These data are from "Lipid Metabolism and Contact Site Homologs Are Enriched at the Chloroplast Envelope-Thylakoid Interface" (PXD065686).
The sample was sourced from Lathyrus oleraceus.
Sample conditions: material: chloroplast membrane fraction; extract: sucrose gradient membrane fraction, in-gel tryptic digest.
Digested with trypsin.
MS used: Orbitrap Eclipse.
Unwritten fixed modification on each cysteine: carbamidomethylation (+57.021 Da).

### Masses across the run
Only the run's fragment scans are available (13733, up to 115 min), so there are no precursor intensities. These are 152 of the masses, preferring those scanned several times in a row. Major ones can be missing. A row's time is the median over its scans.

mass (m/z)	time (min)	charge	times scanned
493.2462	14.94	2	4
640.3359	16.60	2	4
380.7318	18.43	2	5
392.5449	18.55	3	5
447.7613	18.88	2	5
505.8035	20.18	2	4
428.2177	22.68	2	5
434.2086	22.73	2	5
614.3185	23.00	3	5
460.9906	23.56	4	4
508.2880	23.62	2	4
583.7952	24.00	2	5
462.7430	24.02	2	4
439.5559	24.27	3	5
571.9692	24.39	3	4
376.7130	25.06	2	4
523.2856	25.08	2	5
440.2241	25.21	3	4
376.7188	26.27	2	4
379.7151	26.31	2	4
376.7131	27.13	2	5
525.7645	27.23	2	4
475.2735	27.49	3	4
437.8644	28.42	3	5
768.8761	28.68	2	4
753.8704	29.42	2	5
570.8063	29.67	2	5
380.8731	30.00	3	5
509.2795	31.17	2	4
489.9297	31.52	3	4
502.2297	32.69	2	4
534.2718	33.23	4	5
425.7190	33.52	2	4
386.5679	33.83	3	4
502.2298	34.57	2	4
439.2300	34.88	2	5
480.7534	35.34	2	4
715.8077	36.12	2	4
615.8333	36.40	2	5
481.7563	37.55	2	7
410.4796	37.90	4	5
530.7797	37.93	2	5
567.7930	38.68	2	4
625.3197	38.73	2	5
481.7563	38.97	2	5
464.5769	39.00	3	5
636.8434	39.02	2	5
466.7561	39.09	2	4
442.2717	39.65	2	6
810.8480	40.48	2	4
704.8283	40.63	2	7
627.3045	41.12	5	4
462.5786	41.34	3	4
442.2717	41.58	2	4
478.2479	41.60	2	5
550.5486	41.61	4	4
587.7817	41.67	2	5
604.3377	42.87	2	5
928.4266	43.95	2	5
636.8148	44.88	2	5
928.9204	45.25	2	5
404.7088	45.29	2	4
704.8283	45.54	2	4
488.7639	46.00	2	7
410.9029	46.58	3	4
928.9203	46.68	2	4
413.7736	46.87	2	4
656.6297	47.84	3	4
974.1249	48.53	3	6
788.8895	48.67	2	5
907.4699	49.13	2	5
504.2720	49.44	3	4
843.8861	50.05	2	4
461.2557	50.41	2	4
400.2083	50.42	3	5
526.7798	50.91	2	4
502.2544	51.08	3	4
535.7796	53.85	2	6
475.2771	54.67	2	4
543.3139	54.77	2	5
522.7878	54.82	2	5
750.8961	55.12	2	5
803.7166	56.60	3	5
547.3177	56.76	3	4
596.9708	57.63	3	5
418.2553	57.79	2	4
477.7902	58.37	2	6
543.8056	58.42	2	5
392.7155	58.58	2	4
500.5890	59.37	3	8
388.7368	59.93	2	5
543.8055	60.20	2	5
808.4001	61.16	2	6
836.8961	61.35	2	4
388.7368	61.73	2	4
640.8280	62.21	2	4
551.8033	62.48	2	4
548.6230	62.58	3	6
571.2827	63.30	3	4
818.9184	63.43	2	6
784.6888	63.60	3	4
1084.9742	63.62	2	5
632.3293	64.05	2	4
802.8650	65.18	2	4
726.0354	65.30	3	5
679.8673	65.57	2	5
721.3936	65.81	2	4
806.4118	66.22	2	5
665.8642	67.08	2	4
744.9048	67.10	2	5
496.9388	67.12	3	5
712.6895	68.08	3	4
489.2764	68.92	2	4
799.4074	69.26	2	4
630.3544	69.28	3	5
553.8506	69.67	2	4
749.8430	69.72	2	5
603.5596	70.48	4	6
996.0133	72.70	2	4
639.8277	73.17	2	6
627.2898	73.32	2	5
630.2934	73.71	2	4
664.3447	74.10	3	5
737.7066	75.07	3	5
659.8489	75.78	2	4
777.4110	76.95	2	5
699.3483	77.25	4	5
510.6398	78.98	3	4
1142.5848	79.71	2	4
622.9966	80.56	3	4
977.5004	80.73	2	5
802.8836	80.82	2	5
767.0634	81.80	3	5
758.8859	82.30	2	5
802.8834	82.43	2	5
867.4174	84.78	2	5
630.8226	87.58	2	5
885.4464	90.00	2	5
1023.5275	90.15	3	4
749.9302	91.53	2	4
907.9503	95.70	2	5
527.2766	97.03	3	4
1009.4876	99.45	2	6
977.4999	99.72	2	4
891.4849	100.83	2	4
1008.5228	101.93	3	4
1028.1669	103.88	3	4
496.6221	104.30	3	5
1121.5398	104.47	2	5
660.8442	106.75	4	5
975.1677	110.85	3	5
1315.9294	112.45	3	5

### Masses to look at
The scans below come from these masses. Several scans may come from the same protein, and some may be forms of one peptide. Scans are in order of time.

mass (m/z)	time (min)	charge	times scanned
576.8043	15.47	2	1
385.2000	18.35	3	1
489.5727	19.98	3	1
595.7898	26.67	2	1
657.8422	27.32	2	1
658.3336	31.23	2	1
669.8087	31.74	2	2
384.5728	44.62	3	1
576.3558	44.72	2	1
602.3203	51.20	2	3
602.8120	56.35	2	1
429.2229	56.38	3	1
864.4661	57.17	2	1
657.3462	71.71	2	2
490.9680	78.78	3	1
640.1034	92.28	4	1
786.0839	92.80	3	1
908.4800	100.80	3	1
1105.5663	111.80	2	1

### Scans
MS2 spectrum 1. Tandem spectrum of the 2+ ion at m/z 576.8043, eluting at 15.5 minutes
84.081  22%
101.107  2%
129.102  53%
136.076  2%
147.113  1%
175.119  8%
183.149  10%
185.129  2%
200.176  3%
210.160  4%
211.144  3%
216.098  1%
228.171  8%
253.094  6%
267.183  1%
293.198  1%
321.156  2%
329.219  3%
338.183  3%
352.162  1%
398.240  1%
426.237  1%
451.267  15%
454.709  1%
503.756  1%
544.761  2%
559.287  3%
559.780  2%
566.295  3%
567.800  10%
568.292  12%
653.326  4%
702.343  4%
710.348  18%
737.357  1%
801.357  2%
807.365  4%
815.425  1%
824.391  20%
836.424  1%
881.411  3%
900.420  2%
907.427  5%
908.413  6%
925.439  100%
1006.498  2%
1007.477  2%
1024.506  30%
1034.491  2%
Possible identities:
1. KVTNGSDLYR | 99%
From: Protease Do-like 1 (KIW84_011471, A0A9D5GUQ2)
What each peak is:
- Imm-K-NH3, 84.081
- a1, 101.107
- Imm-Y, 136.076
- y1, 175.119
- a2, 200.176
- b2-H2O, 210.160
- b2-NH3, 211.144
- int TN, 216.098
- b2, 228.171
- y2-NH3, 321.156
- b3, 329.219
- y2, 338.183
- b4-NH3, 426.237
- y3, 451.267
- y8-NH3++, 454.709
- y9-H2O++, 503.756
- y4, 566.295
- prec-H2O++, 567.800
- prec-NH3++, 568.292
- y5, 653.326
- b7, 702.343
- y6, 710.348
- y7-NH3, 807.365
- b8, 815.425
- y7, 824.391
- y8-H2O, 907.427
- y8-NH3, 908.413
- y8, 925.439
- y9-H2O, 1006.498
- y9-NH3, 1007.477
- y9, 1024.506

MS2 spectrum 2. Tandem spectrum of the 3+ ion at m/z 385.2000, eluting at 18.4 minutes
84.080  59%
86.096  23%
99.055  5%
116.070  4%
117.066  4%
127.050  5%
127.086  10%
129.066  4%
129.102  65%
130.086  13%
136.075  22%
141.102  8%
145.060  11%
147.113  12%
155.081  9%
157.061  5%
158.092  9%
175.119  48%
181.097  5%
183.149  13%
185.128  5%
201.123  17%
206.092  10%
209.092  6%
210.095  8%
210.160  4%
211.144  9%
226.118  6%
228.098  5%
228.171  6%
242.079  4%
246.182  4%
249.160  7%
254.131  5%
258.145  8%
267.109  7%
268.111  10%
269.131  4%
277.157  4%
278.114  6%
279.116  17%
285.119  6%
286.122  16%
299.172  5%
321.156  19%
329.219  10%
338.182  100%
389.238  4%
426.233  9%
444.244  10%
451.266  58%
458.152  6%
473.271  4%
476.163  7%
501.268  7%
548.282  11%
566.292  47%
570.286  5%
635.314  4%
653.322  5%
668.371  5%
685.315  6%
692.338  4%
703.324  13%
Against scan 1, the neutral mass is about 0.98 Da heavier. The peaks in common include that scan's b2, b3, y1, y2, y3, y4 and y5. Shifted by that mass: scan 1's b7 to 703.324.
Possible identities:
1. KVTN(+0.98)GSDLYR | 98%
From: Protease Do-like 1 (KIW84_011471, A0A9D5GUQ2)
What each peak is:
- Imm-K-NH3, 84.080
- Imm-L/I, 86.096
- int GS-CO, 117.066
- int GS-H2O, 127.050
- Imm-Y, 136.075
- int GS, 145.060
- y1-NH3, 158.092
- y1, 175.119
- int VT, 201.123
- b2-H2O, 210.160
- b2-NH3, 211.144
- b2, 228.171
- y2-NH3, 321.156
- b3, 329.219
- y2, 338.182
- b4-H2O, 426.233
- b4, 444.244
- y3, 451.266
- a5, 473.271
- b5, 501.268
- y4-H2O, 548.282
- y4, 566.292
- b6-H2O, 570.286
- y5-H2O, 635.314
- y5, 653.322
- b7-H2O, 685.315
- y6-H2O, 692.338
- b7, 703.324

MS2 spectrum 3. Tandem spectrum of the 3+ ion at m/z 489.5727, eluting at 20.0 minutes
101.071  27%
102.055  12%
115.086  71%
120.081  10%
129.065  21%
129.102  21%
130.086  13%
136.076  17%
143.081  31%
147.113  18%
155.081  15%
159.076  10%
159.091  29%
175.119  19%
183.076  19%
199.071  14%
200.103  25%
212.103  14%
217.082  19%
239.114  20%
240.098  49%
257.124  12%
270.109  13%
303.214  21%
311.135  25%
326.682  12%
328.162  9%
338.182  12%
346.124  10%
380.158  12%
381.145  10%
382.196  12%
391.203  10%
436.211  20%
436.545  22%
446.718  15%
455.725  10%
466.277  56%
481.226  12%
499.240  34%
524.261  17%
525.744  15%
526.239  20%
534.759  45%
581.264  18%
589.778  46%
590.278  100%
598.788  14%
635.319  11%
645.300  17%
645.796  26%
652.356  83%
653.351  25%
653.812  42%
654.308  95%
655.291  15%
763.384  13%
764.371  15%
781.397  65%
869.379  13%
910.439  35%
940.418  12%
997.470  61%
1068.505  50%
Possible identities:
1. AAQQASEEWYRK | 99%
From: Membrane-associated protein VIPP1, chloroplastic (VIPP1, Q03943)
What each peak is:
- Imm-Q, 101.071
- Imm-E, 102.055
- a2, 115.086
- y1-H2O, 129.102
- y1-NH3, 130.086
- Imm-Y, 136.076
- b2, 143.081
- y1, 147.113
- int AS, 159.076
- Imm-W, 159.091
- int SE-H2O, 199.071
- int AQ, 200.103
- int SE, 217.082
- int QQ, 257.124
- y2, 303.214
- y4++, 326.682
- int AQQ, 328.162
- int SEE, 346.124
- y5-H2O++, 382.196
- y5++, 391.203
- y6-H2O++, 446.718
- y6++, 455.725
- y3, 466.277
- y7++, 499.240
- y8++, 534.759
- y9-H2O++, 589.778
- y9-NH3++, 590.278
- y9++, 598.788
- y4, 652.356
- y10-H2O++, 653.812
- y10-NH3++, 654.308
- y5-H2O, 763.384
- y5-NH3, 764.371
- y5, 781.397
- y6, 910.439
- y7, 997.470
- y8, 1068.505

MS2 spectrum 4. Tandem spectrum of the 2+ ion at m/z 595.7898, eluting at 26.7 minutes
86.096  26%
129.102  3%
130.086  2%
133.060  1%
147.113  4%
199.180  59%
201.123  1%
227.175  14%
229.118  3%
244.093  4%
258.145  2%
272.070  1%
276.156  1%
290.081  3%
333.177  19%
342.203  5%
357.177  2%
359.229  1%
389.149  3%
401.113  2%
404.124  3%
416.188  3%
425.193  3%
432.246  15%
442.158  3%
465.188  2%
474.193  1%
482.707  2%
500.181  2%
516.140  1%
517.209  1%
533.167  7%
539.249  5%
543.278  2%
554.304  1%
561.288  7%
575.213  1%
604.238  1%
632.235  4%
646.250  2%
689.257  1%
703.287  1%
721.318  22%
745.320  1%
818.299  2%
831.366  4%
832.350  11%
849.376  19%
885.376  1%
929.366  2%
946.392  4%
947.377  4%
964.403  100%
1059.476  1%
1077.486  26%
Possible identities:
1. ILDQCEVGEK | 99%
From: Protease Do-like 1 (KIW84_011471, A0A9D5GUQ2)
What each peak is:
- Imm-L/I, 86.096
- y1-H2O, 129.102
- y1-NH3, 130.086
- y1, 147.113
- a2, 199.180
- int LD-CO, 201.123
- b2, 227.175
- int LD, 229.118
- int DQ, 244.093
- y2-H2O, 258.145
- int CE-H2O, 272.070
- y2, 276.156
- int CE, 290.081
- y3, 333.177
- b3, 342.203
- int LDQ, 357.177
- int CEV, 389.149
- int DQC, 404.124
- y7-H2O++, 416.188
- y7++, 425.193
- y4, 432.246
- y8-NH3++, 474.193
- y8++, 482.707
- int LDQC, 517.209
- int DQCE, 533.167
- y9++, 539.249
- y5-H2O, 543.278
- y5, 561.288
- y6, 721.318
- y7-H2O, 831.366
- y7-NH3, 832.350
- y7, 849.376
- y8-H2O, 946.392
- y8-NH3, 947.377
- y8, 964.403
- y9-H2O, 1059.476
- y9, 1077.486

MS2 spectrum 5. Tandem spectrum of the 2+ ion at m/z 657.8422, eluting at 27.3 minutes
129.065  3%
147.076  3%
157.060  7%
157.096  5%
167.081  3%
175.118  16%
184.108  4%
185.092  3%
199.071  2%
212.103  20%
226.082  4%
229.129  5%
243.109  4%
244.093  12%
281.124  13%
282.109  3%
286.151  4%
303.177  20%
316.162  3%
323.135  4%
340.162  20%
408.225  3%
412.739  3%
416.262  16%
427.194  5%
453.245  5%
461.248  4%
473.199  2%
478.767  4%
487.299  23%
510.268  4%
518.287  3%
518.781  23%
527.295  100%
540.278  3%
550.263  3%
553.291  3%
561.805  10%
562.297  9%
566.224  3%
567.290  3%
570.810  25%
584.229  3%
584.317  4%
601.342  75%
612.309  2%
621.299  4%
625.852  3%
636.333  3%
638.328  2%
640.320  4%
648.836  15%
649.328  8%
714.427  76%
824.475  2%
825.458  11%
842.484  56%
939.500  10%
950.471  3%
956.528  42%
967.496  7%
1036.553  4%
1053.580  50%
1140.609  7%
Possible identities:
1. SSSPNQLNAIQR | 99%
From: Plastid-lipid-associated protein 12 (KIW84_066462, A0A9D5A8M4)
What each peak is:
- a2, 147.076
- b2-H2O, 157.060
- int SP-CO, 157.096
- int SP-H2O, 167.081
- y1, 175.118
- int PN-CO, 184.108
- int SP, 185.092
- int PN, 212.103
- int NQ, 243.109
- b3-H2O, 244.093
- y2-NH3, 286.151
- y2, 303.177
- int PNQ, 340.162
- y3, 416.262
- int SPNQ, 427.194
- int PNQL, 453.245
- b5, 473.199
- y8++, 478.767
- y4, 487.299
- y9-NH3++, 518.781
- y9++, 527.295
- y10-H2O++, 561.805
- y10-NH3++, 562.297
- int PNQLN, 567.290
- y10++, 570.810
- b6-NH3, 584.229
- y5-NH3, 584.317
- y5, 601.342
- int PNQLNA, 638.328
- prec-H2O++, 648.836
- prec-NH3++, 649.328
- y6, 714.427
- y7-NH3, 825.458
- y7, 842.484
- y8-NH3, 939.500
- y8, 956.528
- y9-NH3, 1036.553
- y9, 1053.580
- y10, 1140.609

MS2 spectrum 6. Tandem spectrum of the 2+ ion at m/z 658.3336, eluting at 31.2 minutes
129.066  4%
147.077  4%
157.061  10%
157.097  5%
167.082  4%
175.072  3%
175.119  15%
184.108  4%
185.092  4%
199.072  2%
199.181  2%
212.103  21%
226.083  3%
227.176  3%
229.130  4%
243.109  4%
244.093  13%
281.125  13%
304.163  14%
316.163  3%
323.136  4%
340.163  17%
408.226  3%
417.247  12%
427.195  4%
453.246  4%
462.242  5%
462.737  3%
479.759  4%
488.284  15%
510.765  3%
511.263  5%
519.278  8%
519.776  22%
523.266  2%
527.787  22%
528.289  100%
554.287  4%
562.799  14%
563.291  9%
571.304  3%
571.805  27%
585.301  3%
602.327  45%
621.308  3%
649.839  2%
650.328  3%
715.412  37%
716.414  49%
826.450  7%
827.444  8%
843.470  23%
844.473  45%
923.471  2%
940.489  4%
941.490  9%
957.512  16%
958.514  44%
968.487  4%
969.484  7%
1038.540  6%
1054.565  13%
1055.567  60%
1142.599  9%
Against scan 5, this peptide measures about 0.98 Da heavier. The peaks in common include that scan's y1. Moved by the same mass: that scan's y2 to 304.163, y3 to 417.247, y4 to 488.284, y5 to 602.327, y6 to 715.412.
Possible identities:
1. SSSPNQLNAIQ(+0.98)R | 99%
From: Plastid-lipid-associated protein 12 (KIW84_066462, A0A9D5A8M4)
What each peak is:
- a2, 147.077
- b2-H2O, 157.061
- b2, 175.072
- y1, 175.119
- b3-H2O, 244.093
- y2, 304.163
- int PNQ, 340.163
- y3, 417.247
- int SPNQ, 427.195
- int PNQL, 453.246
- y4, 488.284
- y9-NH3++, 519.278
- y9++, 527.787
- y10++, 571.304
- y5-NH3, 585.301
- y5, 602.327
- y6, 715.412
- y7-NH3, 826.450
- y7, 843.470
- y8-NH3, 940.489
- y8, 957.512
- y9, 1054.565

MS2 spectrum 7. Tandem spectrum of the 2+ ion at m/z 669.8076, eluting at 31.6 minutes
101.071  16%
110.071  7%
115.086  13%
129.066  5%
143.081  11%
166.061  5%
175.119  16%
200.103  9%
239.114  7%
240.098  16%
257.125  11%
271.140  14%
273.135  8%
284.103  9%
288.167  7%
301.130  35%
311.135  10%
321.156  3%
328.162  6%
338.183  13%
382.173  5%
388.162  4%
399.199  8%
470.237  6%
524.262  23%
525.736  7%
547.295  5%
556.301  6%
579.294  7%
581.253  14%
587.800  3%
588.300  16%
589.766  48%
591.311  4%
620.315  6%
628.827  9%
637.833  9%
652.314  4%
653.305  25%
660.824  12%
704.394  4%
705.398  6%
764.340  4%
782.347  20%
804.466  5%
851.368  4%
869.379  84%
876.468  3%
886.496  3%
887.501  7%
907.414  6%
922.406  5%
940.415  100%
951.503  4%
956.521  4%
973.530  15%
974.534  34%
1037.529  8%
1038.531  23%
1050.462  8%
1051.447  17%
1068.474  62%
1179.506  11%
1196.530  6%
Against scan 3, the neutral mass is about 128.10 Da lighter. The peaks in common include scan 3's b2. Moved by the same mass: that scan's y2 to 175.119 (y1 here), y3 to 338.183 (y2 here), y4 to 524.262 (y3 here), y5 to 653.305 (y4 here), y6 to 782.347 (y5 here).
Possible identities:
1. AAQQASEEWYR | 99%
From: Membrane-associated protein VIPP1, chloroplastic (VIPP1, Q03943)
What each peak is:
- Imm-Q, 101.071
- a2, 115.086
- b2, 143.081
- y1, 175.119
- int AQ, 200.103
- int QQ, 257.125
- b3, 271.140
- y2-NH3, 321.156
- int AQQ, 328.162
- y2, 338.183
- b4-NH3, 382.173
- b4, 399.199
- b5, 470.237
- y3, 524.262
- y8-H2O++, 525.736
- y9-H2O++, 589.766
- y4, 653.305
- y5-H2O, 764.340
- y5, 782.347
- y6-H2O, 851.368
- y6, 869.379
- y7-H2O, 922.406
- y7, 940.415
- y8-H2O, 1050.462
- y8-NH3, 1051.447
- y8, 1068.474
- y9-NH3, 1179.506
- y9, 1196.530
Another precursor seems to contribute: YHSM(+15.99)VLSISER, 2+, precursor 669.33. Ions: b2 301.130, b3 388.162, y5 591.311, y6 704.394, y9 1037.529

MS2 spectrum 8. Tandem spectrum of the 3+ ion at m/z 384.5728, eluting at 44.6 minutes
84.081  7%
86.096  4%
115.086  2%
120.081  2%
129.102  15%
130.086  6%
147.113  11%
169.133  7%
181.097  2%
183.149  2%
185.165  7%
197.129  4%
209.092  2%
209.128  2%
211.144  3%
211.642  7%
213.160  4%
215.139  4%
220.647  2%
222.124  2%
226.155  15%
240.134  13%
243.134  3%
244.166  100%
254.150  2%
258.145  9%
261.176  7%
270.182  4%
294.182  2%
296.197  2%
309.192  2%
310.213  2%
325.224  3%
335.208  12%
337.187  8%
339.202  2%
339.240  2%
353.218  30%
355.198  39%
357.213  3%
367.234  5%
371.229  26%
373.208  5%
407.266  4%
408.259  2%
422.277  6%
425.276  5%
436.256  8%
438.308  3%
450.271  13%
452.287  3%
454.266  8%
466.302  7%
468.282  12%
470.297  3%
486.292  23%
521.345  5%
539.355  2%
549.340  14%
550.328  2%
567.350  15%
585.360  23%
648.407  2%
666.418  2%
Possible identities:
1. EKIPVVLEPK | 99%
From: Protease Do-like 1 (KIW84_011471, A0A9D5GUQ2)
What each peak is:
- Imm-K-NH3, 84.081
- Imm-L/I, 86.096
- y1-H2O, 129.102
- y1-NH3, 130.086
- y1, 147.113
- int PV-CO, 169.133
- int IP-CO, 183.149
- int VL-CO, 185.165
- int PV, 197.129
- int IP, 211.144
- int VL, 213.160
- int LE-CO, 215.139
- y2-H2O, 226.155
- b2-H2O, 240.134
- int LE, 243.134
- y2, 244.166
- b2, 258.145
- int PVV, 296.197
- int IPV, 310.213
- int KIP, 339.240
- b3-H2O, 353.218
- y3-H2O, 355.198
- b3, 371.229
- y3, 373.208
- int KIPV, 438.308
- b4-H2O, 450.271
- b4, 468.282
- y4, 486.292
- a5, 539.355
- b5-H2O, 549.340
- b5-NH3, 550.328
- b5, 567.350
- y5, 585.360
- b6-H2O, 648.407
- b6, 666.418

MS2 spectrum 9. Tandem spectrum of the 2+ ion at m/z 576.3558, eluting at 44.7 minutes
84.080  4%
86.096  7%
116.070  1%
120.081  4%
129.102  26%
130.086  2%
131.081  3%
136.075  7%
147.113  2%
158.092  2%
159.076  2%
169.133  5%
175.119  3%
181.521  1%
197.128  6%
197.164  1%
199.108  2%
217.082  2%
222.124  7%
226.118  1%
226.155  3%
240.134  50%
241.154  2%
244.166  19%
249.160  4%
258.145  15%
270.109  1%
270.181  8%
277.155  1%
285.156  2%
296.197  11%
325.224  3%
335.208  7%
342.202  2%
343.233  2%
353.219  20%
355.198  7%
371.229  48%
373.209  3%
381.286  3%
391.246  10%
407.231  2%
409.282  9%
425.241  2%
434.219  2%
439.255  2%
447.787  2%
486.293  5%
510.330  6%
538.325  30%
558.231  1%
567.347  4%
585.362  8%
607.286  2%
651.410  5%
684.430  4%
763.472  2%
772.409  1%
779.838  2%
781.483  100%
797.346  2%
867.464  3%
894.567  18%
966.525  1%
The same neutral mass as scan 8, at another charge and at about the same time. Recurring here: scan 8's b2, b3, b5, y1, y2, y3, y4 and y5.
Possible identities:
1. EKIPVVLEPK | 99%
From: Protease Do-like 1 (KIW84_011471, A0A9D5GUQ2)
What each peak is:
- Imm-K-NH3, 84.080
- Imm-L/I, 86.096
- y1-H2O, 129.102
- y1-NH3, 130.086
- y1, 147.113
- int PV-CO, 169.133
- int PV, 197.128
- y2-H2O, 226.155
- b2-H2O, 240.134
- y2, 244.166
- b2, 258.145
- int PVV, 296.197
- int VLE, 342.202
- a3, 343.233
- b3-H2O, 353.219
- y3-H2O, 355.198
- b3, 371.229
- y3, 373.209
- y7++, 391.246
- int IPVV, 409.282
- int VLEP, 439.255
- y8++, 447.787
- y4, 486.293
- int PVVLE, 538.325
- b5, 567.347
- y5, 585.362
- y6, 684.430
- y7-H2O, 763.472
- y7, 781.483
- y8, 894.567

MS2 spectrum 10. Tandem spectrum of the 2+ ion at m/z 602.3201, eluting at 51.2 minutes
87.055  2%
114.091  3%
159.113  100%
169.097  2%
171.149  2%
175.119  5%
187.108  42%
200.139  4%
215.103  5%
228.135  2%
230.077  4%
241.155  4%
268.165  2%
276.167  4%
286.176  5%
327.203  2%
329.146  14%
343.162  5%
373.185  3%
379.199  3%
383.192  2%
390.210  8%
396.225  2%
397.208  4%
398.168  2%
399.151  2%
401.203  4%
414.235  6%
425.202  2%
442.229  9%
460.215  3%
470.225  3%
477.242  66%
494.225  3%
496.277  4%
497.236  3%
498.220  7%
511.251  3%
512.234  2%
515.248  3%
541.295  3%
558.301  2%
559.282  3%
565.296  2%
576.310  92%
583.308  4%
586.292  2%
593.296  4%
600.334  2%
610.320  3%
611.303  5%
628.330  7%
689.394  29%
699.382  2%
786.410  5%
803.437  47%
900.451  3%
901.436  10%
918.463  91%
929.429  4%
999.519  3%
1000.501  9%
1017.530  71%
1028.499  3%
Possible identities:
1. SVVDNLVSNTR | 99%
From: Membrane-associated protein VIPP1, chloroplastic (VIPP1, Q03943)
What each peak is:
- Imm-N, 87.055
- a2, 159.113
- b2-H2O, 169.097
- y1, 175.119
- b2, 187.108
- int NL-CO, 200.139
- int VD, 215.103
- int NL, 228.135
- int DN, 230.077
- b3-H2O, 268.165
- y2, 276.167
- b3, 286.176
- int NLV, 327.203
- int VDN, 329.146
- int DNL, 343.162
- y3-NH3, 373.185
- b4-H2O, 383.192
- y3, 390.210
- b4, 401.203
- int NLVS, 414.235
- int VDNL, 442.229
- y4-NH3, 460.215
- y4, 477.242
- b5-H2O, 497.236
- b5-NH3, 498.220
- b5, 515.248
- y5-H2O, 558.301
- y5-NH3, 559.282
- y5, 576.310
- a6, 600.334
- b6-H2O, 610.320
- b6-NH3, 611.303
- b6, 628.330
- y6, 689.394
- y7-NH3, 786.410
- y7, 803.437
- y8-H2O, 900.451
- y8-NH3, 901.436
- y8, 918.463
- y9-H2O, 999.519
- y9-NH3, 1000.501
- y9, 1017.530

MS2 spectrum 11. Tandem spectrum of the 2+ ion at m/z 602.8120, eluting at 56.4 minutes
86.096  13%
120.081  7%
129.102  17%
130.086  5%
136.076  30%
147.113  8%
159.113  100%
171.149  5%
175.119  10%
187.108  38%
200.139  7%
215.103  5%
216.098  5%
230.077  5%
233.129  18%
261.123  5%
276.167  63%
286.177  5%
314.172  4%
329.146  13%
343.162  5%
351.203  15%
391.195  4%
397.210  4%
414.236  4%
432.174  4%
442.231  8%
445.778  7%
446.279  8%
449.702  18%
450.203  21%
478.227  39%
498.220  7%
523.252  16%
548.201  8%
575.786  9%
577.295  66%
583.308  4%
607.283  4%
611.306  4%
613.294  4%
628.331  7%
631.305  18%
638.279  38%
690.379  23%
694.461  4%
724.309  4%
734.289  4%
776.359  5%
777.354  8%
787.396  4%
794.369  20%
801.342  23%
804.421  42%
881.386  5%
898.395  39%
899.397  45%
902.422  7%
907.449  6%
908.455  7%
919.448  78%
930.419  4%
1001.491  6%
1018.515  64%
Against scan 10, this peptide measures about 0.98 Da heavier. Shared peaks include scan 10's b2, b3, b6, y1 and y2. Shifted by that mass: that scan's y3 to 391.195, y4 to 478.227, y5 to 577.295, y6 to 690.379, y7 to 804.421.
Possible identities:
1. SVVDNLVSN(+0.98)TR | 99%
From: Membrane-associated protein VIPP1, chloroplastic (VIPP1, Q03943)
What each peak is:
- Imm-L/I, 86.096
- a2, 159.113
- y1, 175.119
- b2, 187.108
- int VD, 215.103
- int DN, 230.077
- y2, 276.167
- b3, 286.177
- int VVD, 314.172
- int VDN, 329.146
- int DNL, 343.162
- y3, 391.195
- int NLVS, 414.236
- int VDNL, 442.231
- y4, 478.227
- b5-NH3, 498.220
- y5, 577.295
- b6-NH3, 611.306
- b6, 628.331
- y6, 690.379
- y7-NH3, 787.396
- y7, 804.421
- y8-NH3, 902.422
- y8, 919.448
- y9-NH3, 1001.491
- y9, 1018.515

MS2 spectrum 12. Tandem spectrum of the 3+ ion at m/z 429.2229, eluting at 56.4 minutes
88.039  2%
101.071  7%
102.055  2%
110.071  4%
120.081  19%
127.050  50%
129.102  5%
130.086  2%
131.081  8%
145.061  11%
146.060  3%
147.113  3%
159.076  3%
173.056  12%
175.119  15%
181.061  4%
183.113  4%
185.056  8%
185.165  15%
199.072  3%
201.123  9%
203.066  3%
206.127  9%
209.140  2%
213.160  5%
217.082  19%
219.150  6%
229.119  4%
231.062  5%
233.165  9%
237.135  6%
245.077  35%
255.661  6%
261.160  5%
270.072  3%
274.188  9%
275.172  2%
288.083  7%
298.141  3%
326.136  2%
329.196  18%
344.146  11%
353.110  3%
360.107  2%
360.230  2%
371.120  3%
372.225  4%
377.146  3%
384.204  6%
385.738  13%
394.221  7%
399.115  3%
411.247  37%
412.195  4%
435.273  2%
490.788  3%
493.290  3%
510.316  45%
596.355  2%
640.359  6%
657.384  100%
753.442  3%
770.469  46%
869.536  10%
Possible identities:
1. GDDEVIFVHVR | 99%
From: Plastid-lipid-associated protein 12 (KIW84_066462, A0A9D5A8M4)
What each peak is:
- Imm-D, 88.039
- Imm-E, 102.055
- Imm-H, 110.071
- Imm-F, 120.081
- a2, 145.061
- b2, 173.056
- y1, 175.119
- int VI-CO, 185.165
- int EV-CO, 201.123
- int DD-CO, 203.066
- y3++, 206.127
- int VH-CO, 209.140
- int VI, 213.160
- int DE-CO, 217.082
- int EV, 229.119
- int DD, 231.062
- int IF-CO, 233.165
- int VH, 237.135
- int DE, 245.077
- y4++, 255.661
- int IF, 261.160
- b3-H2O, 270.072
- y2, 274.188
- b3, 288.083
- int DEV-H2O, 326.136
- y5++, 329.196
- int DEV, 344.146
- int DDE, 360.107
- int VIF, 360.230
- int FVH, 384.204
- y6++, 385.738
- y3-NH3, 394.221
- b4-H2O, 399.115
- y3, 411.247
- y7++, 435.273
- y8-H2O++, 490.788
- y4-NH3, 493.290
- y4, 510.316
- y5-NH3, 640.359
- y5, 657.384
- y6-NH3, 753.442
- y6, 770.469
- y7, 869.536

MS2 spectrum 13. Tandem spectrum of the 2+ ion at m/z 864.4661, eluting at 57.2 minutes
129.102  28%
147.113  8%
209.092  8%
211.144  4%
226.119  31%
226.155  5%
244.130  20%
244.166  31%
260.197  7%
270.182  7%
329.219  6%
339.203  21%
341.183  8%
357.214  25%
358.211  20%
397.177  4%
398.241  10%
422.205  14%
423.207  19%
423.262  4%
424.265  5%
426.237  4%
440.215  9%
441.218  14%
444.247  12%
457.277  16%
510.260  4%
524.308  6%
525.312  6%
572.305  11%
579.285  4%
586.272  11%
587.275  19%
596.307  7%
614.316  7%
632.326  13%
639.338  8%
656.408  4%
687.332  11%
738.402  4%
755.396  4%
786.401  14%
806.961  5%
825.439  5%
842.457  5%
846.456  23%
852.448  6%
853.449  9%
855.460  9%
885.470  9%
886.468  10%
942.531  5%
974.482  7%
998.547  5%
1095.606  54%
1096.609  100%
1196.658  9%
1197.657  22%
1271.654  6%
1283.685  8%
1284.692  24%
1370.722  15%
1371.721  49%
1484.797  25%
Possible identities: unknown
Several fragments fit a peptide of similar m/z: DKLSSTPLVVDDVNPK, 2+, precursor 863.97. Ions: y1 147.113, b2 244.130, y2 244.166, b3 357.214, y3 358.211, b4 444.247, y4 457.277, y5 572.305, b6 632.326, y6 687.332, y7 786.401, b8 842.457, y8 885.470, y9 998.547, y10 1095.606, y11 1196.658, y12 1283.685, y13 1370.722

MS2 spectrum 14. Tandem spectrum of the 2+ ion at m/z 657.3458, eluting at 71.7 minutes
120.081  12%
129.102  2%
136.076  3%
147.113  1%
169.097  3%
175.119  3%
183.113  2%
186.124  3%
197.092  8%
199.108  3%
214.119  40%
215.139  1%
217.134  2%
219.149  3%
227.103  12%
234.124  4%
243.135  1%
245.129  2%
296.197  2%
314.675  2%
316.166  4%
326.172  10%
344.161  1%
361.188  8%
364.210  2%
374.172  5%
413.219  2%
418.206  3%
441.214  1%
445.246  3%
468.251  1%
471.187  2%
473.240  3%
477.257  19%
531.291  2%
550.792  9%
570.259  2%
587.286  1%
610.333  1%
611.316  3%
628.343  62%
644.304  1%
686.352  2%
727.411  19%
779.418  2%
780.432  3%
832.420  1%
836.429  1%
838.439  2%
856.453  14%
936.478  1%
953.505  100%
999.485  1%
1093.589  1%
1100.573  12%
Possible identities:
1. VNFPEVPIGGER | 99%
From: RRM domain-containing protein (KIW84_036254, A0A9D5B1Y1)
What each peak is:
- Imm-F, 120.081
- y1, 175.119
- a2, 186.124
- b2-NH3, 197.092
- int PE-CO, 199.108
- b2, 214.119
- int FP-CO, 217.134
- int PE, 227.103
- int FP, 245.129
- y6++, 314.675
- int PEV, 326.172
- b3-NH3, 344.161
- b3, 361.188
- y7++, 364.210
- int FPE, 374.172
- y4, 418.206
- b4-NH3, 441.214
- y9-H2O++, 468.251
- int FPEV, 473.240
- y9++, 477.257
- y5, 531.291
- y10++, 550.792
- b5-NH3, 570.259
- b5, 587.286
- y6-H2O, 610.333
- y6-NH3, 611.316
- y6, 628.343
- b6, 686.352
- y7, 727.411
- y8-H2O, 838.439
- y8, 856.453
- b9-NH3, 936.478
- b9, 953.505
- y10, 1100.573

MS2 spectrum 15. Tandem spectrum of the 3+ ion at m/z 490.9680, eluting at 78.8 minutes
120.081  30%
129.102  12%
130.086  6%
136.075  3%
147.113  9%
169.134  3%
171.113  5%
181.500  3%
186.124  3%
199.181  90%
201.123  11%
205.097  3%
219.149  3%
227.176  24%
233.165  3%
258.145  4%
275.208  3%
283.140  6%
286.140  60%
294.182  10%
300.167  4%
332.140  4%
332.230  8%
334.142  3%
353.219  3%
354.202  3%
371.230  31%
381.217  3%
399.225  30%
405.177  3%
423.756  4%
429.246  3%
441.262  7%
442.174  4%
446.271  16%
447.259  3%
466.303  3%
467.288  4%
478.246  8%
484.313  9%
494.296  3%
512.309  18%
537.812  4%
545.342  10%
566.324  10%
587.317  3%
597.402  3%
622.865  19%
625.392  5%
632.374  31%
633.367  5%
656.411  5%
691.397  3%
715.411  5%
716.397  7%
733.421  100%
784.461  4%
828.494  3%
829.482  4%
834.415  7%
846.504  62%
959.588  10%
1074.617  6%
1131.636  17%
Possible identities:
1. LILGDIITSVNGKK | 99%
From: Protease Do-like 1 (KIW84_011471, A0A9D5GUQ2)
What each peak is:
- y1-H2O, 129.102
- y1-NH3, 130.086
- y1, 147.113
- int LG, 171.113
- int GK, 186.124
- a2, 199.181
- b2, 227.176
- y2, 275.208
- int LGD, 286.140
- int NGK, 300.167
- y3, 332.230
- int ILGD, 399.225
- y8++, 423.756
- y4-NH3, 429.246
- y4, 446.271
- a5, 484.313
- b5-H2O, 494.296
- b5, 512.309
- y10++, 537.812
- y5, 545.342
- y11++, 566.324
- a6, 597.402
- y12++, 622.865
- b6, 625.392
- y6, 632.374
- y7-H2O, 715.411
- y7-NH3, 716.397
- y7, 733.421
- y8-H2O, 828.494
- y8-NH3, 829.482
- y8, 846.504
- y9, 959.588
- y10, 1074.617
- y11, 1131.636

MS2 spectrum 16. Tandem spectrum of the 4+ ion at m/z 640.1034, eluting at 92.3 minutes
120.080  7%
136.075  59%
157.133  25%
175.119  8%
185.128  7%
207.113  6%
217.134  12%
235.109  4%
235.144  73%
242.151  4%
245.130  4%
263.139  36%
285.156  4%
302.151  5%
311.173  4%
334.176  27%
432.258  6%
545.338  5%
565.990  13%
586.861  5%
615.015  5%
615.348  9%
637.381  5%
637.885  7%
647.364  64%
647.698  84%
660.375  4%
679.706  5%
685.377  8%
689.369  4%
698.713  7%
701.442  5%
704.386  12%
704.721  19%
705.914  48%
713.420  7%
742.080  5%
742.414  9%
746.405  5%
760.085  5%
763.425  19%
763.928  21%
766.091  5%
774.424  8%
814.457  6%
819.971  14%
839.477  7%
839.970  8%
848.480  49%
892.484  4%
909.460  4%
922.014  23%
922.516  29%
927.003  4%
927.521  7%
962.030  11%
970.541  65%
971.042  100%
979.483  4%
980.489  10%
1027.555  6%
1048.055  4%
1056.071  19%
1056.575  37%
Possible identities:
1. VYAIGNPFGLDHTLTTGVISGLRR | 99%
From: Protease Do-like 1 (KIW84_011471, A0A9D5GUQ2)
What each peak is:
- Imm-F, 120.080
- Imm-Y, 136.075
- int AI-CO, 157.133
- y1, 175.119
- int AI, 185.128
- int YA-CO, 207.113
- int YA, 235.109
- a2, 235.144
- int AIG, 242.151
- b2-H2O, 245.130
- b2, 263.139
- int IGN, 285.156
- int PFG, 302.151
- b3, 334.176
- y16+++, 565.990
- y11++, 586.861
- y17+++, 615.015
- y17+++ 13C, 615.348
- y12++, 637.381
- y12++ 13C, 637.885
- y18+++, 647.364
- y18+++ 13C, 647.698
- y19+++, 685.377
- y6, 701.442
- y20+++, 704.386
- y20+++ 13C, 704.721
- y13++, 705.914
- y21+++, 742.080
- y21+++ 13C, 742.414
- y14++, 763.425
- y14++ 13C, 763.928
- y15++, 819.971
- y16-H2O++, 839.477
- y16-NH3++, 839.970
- y16++, 848.480
- y17++, 922.014
- y17++ 13C, 922.516
- y18-NH3++, 962.030
- y18++, 970.541
- y18++ 13C, 971.042
- y19++, 1027.555
- y20++, 1056.071
- y20++ 13C, 1056.575

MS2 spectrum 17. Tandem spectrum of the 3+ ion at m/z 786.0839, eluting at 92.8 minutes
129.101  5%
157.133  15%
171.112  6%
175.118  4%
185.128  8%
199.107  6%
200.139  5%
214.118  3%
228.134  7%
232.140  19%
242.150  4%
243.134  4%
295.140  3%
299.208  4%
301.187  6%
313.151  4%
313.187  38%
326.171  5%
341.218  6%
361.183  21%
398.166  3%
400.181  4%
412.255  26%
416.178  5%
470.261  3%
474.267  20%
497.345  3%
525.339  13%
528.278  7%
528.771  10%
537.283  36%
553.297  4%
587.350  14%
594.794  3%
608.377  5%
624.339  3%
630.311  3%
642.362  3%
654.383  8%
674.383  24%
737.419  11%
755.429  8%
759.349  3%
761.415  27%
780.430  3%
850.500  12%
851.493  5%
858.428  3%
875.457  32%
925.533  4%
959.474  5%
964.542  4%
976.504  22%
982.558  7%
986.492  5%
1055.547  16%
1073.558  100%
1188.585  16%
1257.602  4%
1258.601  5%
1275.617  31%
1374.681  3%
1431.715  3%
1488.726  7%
Possible identities:
1. AIQVLETLGGVSDPTNSSLIEGR | 99%
From: Plastid-lipid-associated protein 12 (KIW84_066462, A0A9D5A8M4)
What each peak is:
- a2, 157.133
- int LG, 171.112
- y1, 175.118
- b2, 185.128
- int PT, 199.107
- int QV-CO, 200.139
- int GGV, 214.118
- int QV, 228.134
- y2, 232.140
- int IQ, 242.150
- int LE, 243.134
- int PTN-H2O, 295.140
- int PTN, 313.151
- b3, 313.187
- int IQV, 341.218
- y3, 361.183
- int PTNS, 400.181
- b4, 412.255
- int QVLE, 470.261
- y4, 474.267
- a5, 497.345
- b5, 525.339
- y10-H2O++, 528.278
- y10-NH3++, 528.771
- y10++, 537.283
- y5, 587.350
- y11++, 594.794
- b6, 654.383
- y6, 674.383
- b7-H2O, 737.419
- b7, 755.429
- y7, 761.415
- b8-H2O, 850.500
- b8-NH3, 851.493
- y8-NH3, 858.428
- y8, 875.457
- b9, 925.533
- y9-NH3, 959.474
- b10-H2O, 964.542
- y9, 976.504
- b10, 982.558
- y10-H2O, 1055.547
- y10, 1073.558
- y11, 1188.585
- y12-H2O, 1257.602
- y12-NH3, 1258.601
- y12, 1275.617
- y13, 1374.681
- y14, 1431.715
- y15, 1488.726

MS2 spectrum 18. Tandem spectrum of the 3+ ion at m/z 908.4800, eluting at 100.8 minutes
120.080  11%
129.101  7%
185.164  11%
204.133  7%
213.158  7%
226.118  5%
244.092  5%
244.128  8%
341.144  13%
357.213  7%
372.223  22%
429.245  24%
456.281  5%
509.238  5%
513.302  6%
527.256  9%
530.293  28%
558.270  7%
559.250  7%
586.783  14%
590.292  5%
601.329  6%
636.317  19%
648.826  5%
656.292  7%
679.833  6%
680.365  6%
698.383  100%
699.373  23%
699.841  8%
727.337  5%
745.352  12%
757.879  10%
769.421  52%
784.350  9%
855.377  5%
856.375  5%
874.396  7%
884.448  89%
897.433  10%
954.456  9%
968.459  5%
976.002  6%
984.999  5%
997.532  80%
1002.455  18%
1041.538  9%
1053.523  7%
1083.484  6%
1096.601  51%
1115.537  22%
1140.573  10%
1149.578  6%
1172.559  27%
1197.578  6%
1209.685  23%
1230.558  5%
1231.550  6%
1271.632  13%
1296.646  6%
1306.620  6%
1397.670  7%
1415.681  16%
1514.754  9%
Possible identities:
1. FAPDQSVEQLGVSGVLVLDAPATGPAGK | 99%
From: Protease Do-like 1 (KIW84_011471, A0A9D5GUQ2)
What each peak is:
- Imm-F, 120.080
- y1-H2O, 129.101
- int VL-CO, 185.164
- y2, 204.133
- int VL, 213.158
- int GPA, 226.118
- int DQ, 244.092
- int GVS, 244.128
- int PDQ, 341.144
- int LGVS, 357.213
- y4, 372.223
- y5, 429.245
- y6, 530.293
- b5, 559.250
- y7, 601.329
- int PDQSVE, 656.292
- y8, 698.383
- b7-H2O, 727.337
- b7, 745.352
- y9, 769.421
- b8, 874.396
- y10, 884.448
- y11, 997.532
- b9, 1002.455
- y12, 1096.601
- b10, 1115.537
- b11, 1172.559
- y13, 1209.685
- b12, 1271.632
- b14-H2O, 1397.670
- b14, 1415.681
- b15, 1514.754

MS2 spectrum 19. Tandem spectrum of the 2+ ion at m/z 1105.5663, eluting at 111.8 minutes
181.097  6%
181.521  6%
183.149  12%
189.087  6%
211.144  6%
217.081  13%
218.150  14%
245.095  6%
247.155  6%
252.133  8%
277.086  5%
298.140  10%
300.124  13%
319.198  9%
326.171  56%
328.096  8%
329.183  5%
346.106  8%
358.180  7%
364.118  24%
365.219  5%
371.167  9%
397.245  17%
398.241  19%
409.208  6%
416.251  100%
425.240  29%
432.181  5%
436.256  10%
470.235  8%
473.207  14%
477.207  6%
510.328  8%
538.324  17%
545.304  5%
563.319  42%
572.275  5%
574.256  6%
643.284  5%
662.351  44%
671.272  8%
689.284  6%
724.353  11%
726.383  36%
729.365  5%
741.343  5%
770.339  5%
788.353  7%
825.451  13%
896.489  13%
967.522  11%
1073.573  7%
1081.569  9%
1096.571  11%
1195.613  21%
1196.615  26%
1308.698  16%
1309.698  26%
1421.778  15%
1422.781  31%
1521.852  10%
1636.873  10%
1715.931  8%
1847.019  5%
Possible identities: no confident match

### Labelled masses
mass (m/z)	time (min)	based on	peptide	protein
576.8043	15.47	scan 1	KVTNGSDLYR	Protease Do-like 1 (A0A9D5GUQ2)
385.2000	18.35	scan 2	KVTN(+0.98)GSDLYR	Protease Do-like 1 (A0A9D5GUQ2)
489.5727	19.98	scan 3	AAQQASEEWYRK	VIPP1
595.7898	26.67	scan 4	ILDQCEVGEK	Protease Do-like 1 (A0A9D5GUQ2)
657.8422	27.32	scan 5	SSSPNQLNAIQR	Plastid-lipid-associated protein 12 (A0A9D5A8M4)
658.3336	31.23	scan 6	SSSPNQLNAIQ(+0.98)R	Plastid-lipid-associated protein 12 (A0A9D5A8M4)
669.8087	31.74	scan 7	AAQQASEEWYR	VIPP1
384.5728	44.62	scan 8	EKIPVVLEPK	Protease Do-like 1 (A0A9D5GUQ2)
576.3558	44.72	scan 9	EKIPVVLEPK	Protease Do-like 1 (A0A9D5GUQ2)
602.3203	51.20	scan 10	SVVDNLVSNTR	VIPP1
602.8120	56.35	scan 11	SVVDNLVSN(+0.98)TR	VIPP1
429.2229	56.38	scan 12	GDDEVIFVHVR	Plastid-lipid-associated protein 12 (A0A9D5A8M4)
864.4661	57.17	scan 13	unknown	-
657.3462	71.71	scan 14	VNFPEVPIGGER	RRM domain-containing protein (A0A9D5B1Y1)
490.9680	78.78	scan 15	LILGDIITSVNGKK	Protease Do-like 1 (A0A9D5GUQ2)
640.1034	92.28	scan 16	VYAIGNPFGLDHTLTTGVISGLRR	Protease Do-like 1 (A0A9D5GUQ2)
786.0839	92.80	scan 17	AIQVLETLGGVSDPTNSSLIEGR	Plastid-lipid-associated protein 12 (A0A9D5A8M4)
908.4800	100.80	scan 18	FAPDQSVEQLGVSGVLVLDAPATGPAGK	Protease Do-like 1 (A0A9D5GUQ2)
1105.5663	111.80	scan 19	unknown	-

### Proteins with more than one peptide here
- Scans 1, 2, 4, 8, 9, 15, 16 and 18: 6 peptides of Protease Do-like 1 (KIW84_011471, A0A9D5GUQ2). These scans cover residues 230-253, 338-365, 379-411 and 423-432 of its 436 residues.
- Scans 3, 7, 10 and 11: 3 peptides of Membrane-associated protein VIPP1, chloroplastic (VIPP1, Q03943). These scans cover residues 123-134 and 173-183 of its 323 residues.
- Scans 5, 6, 12 and 17: 3 peptides of Plastid-lipid-associated protein 12 (KIW84_066462, A0A9D5A8M4). These scans cover residues 62-96 and 367-377 of its 382 residues.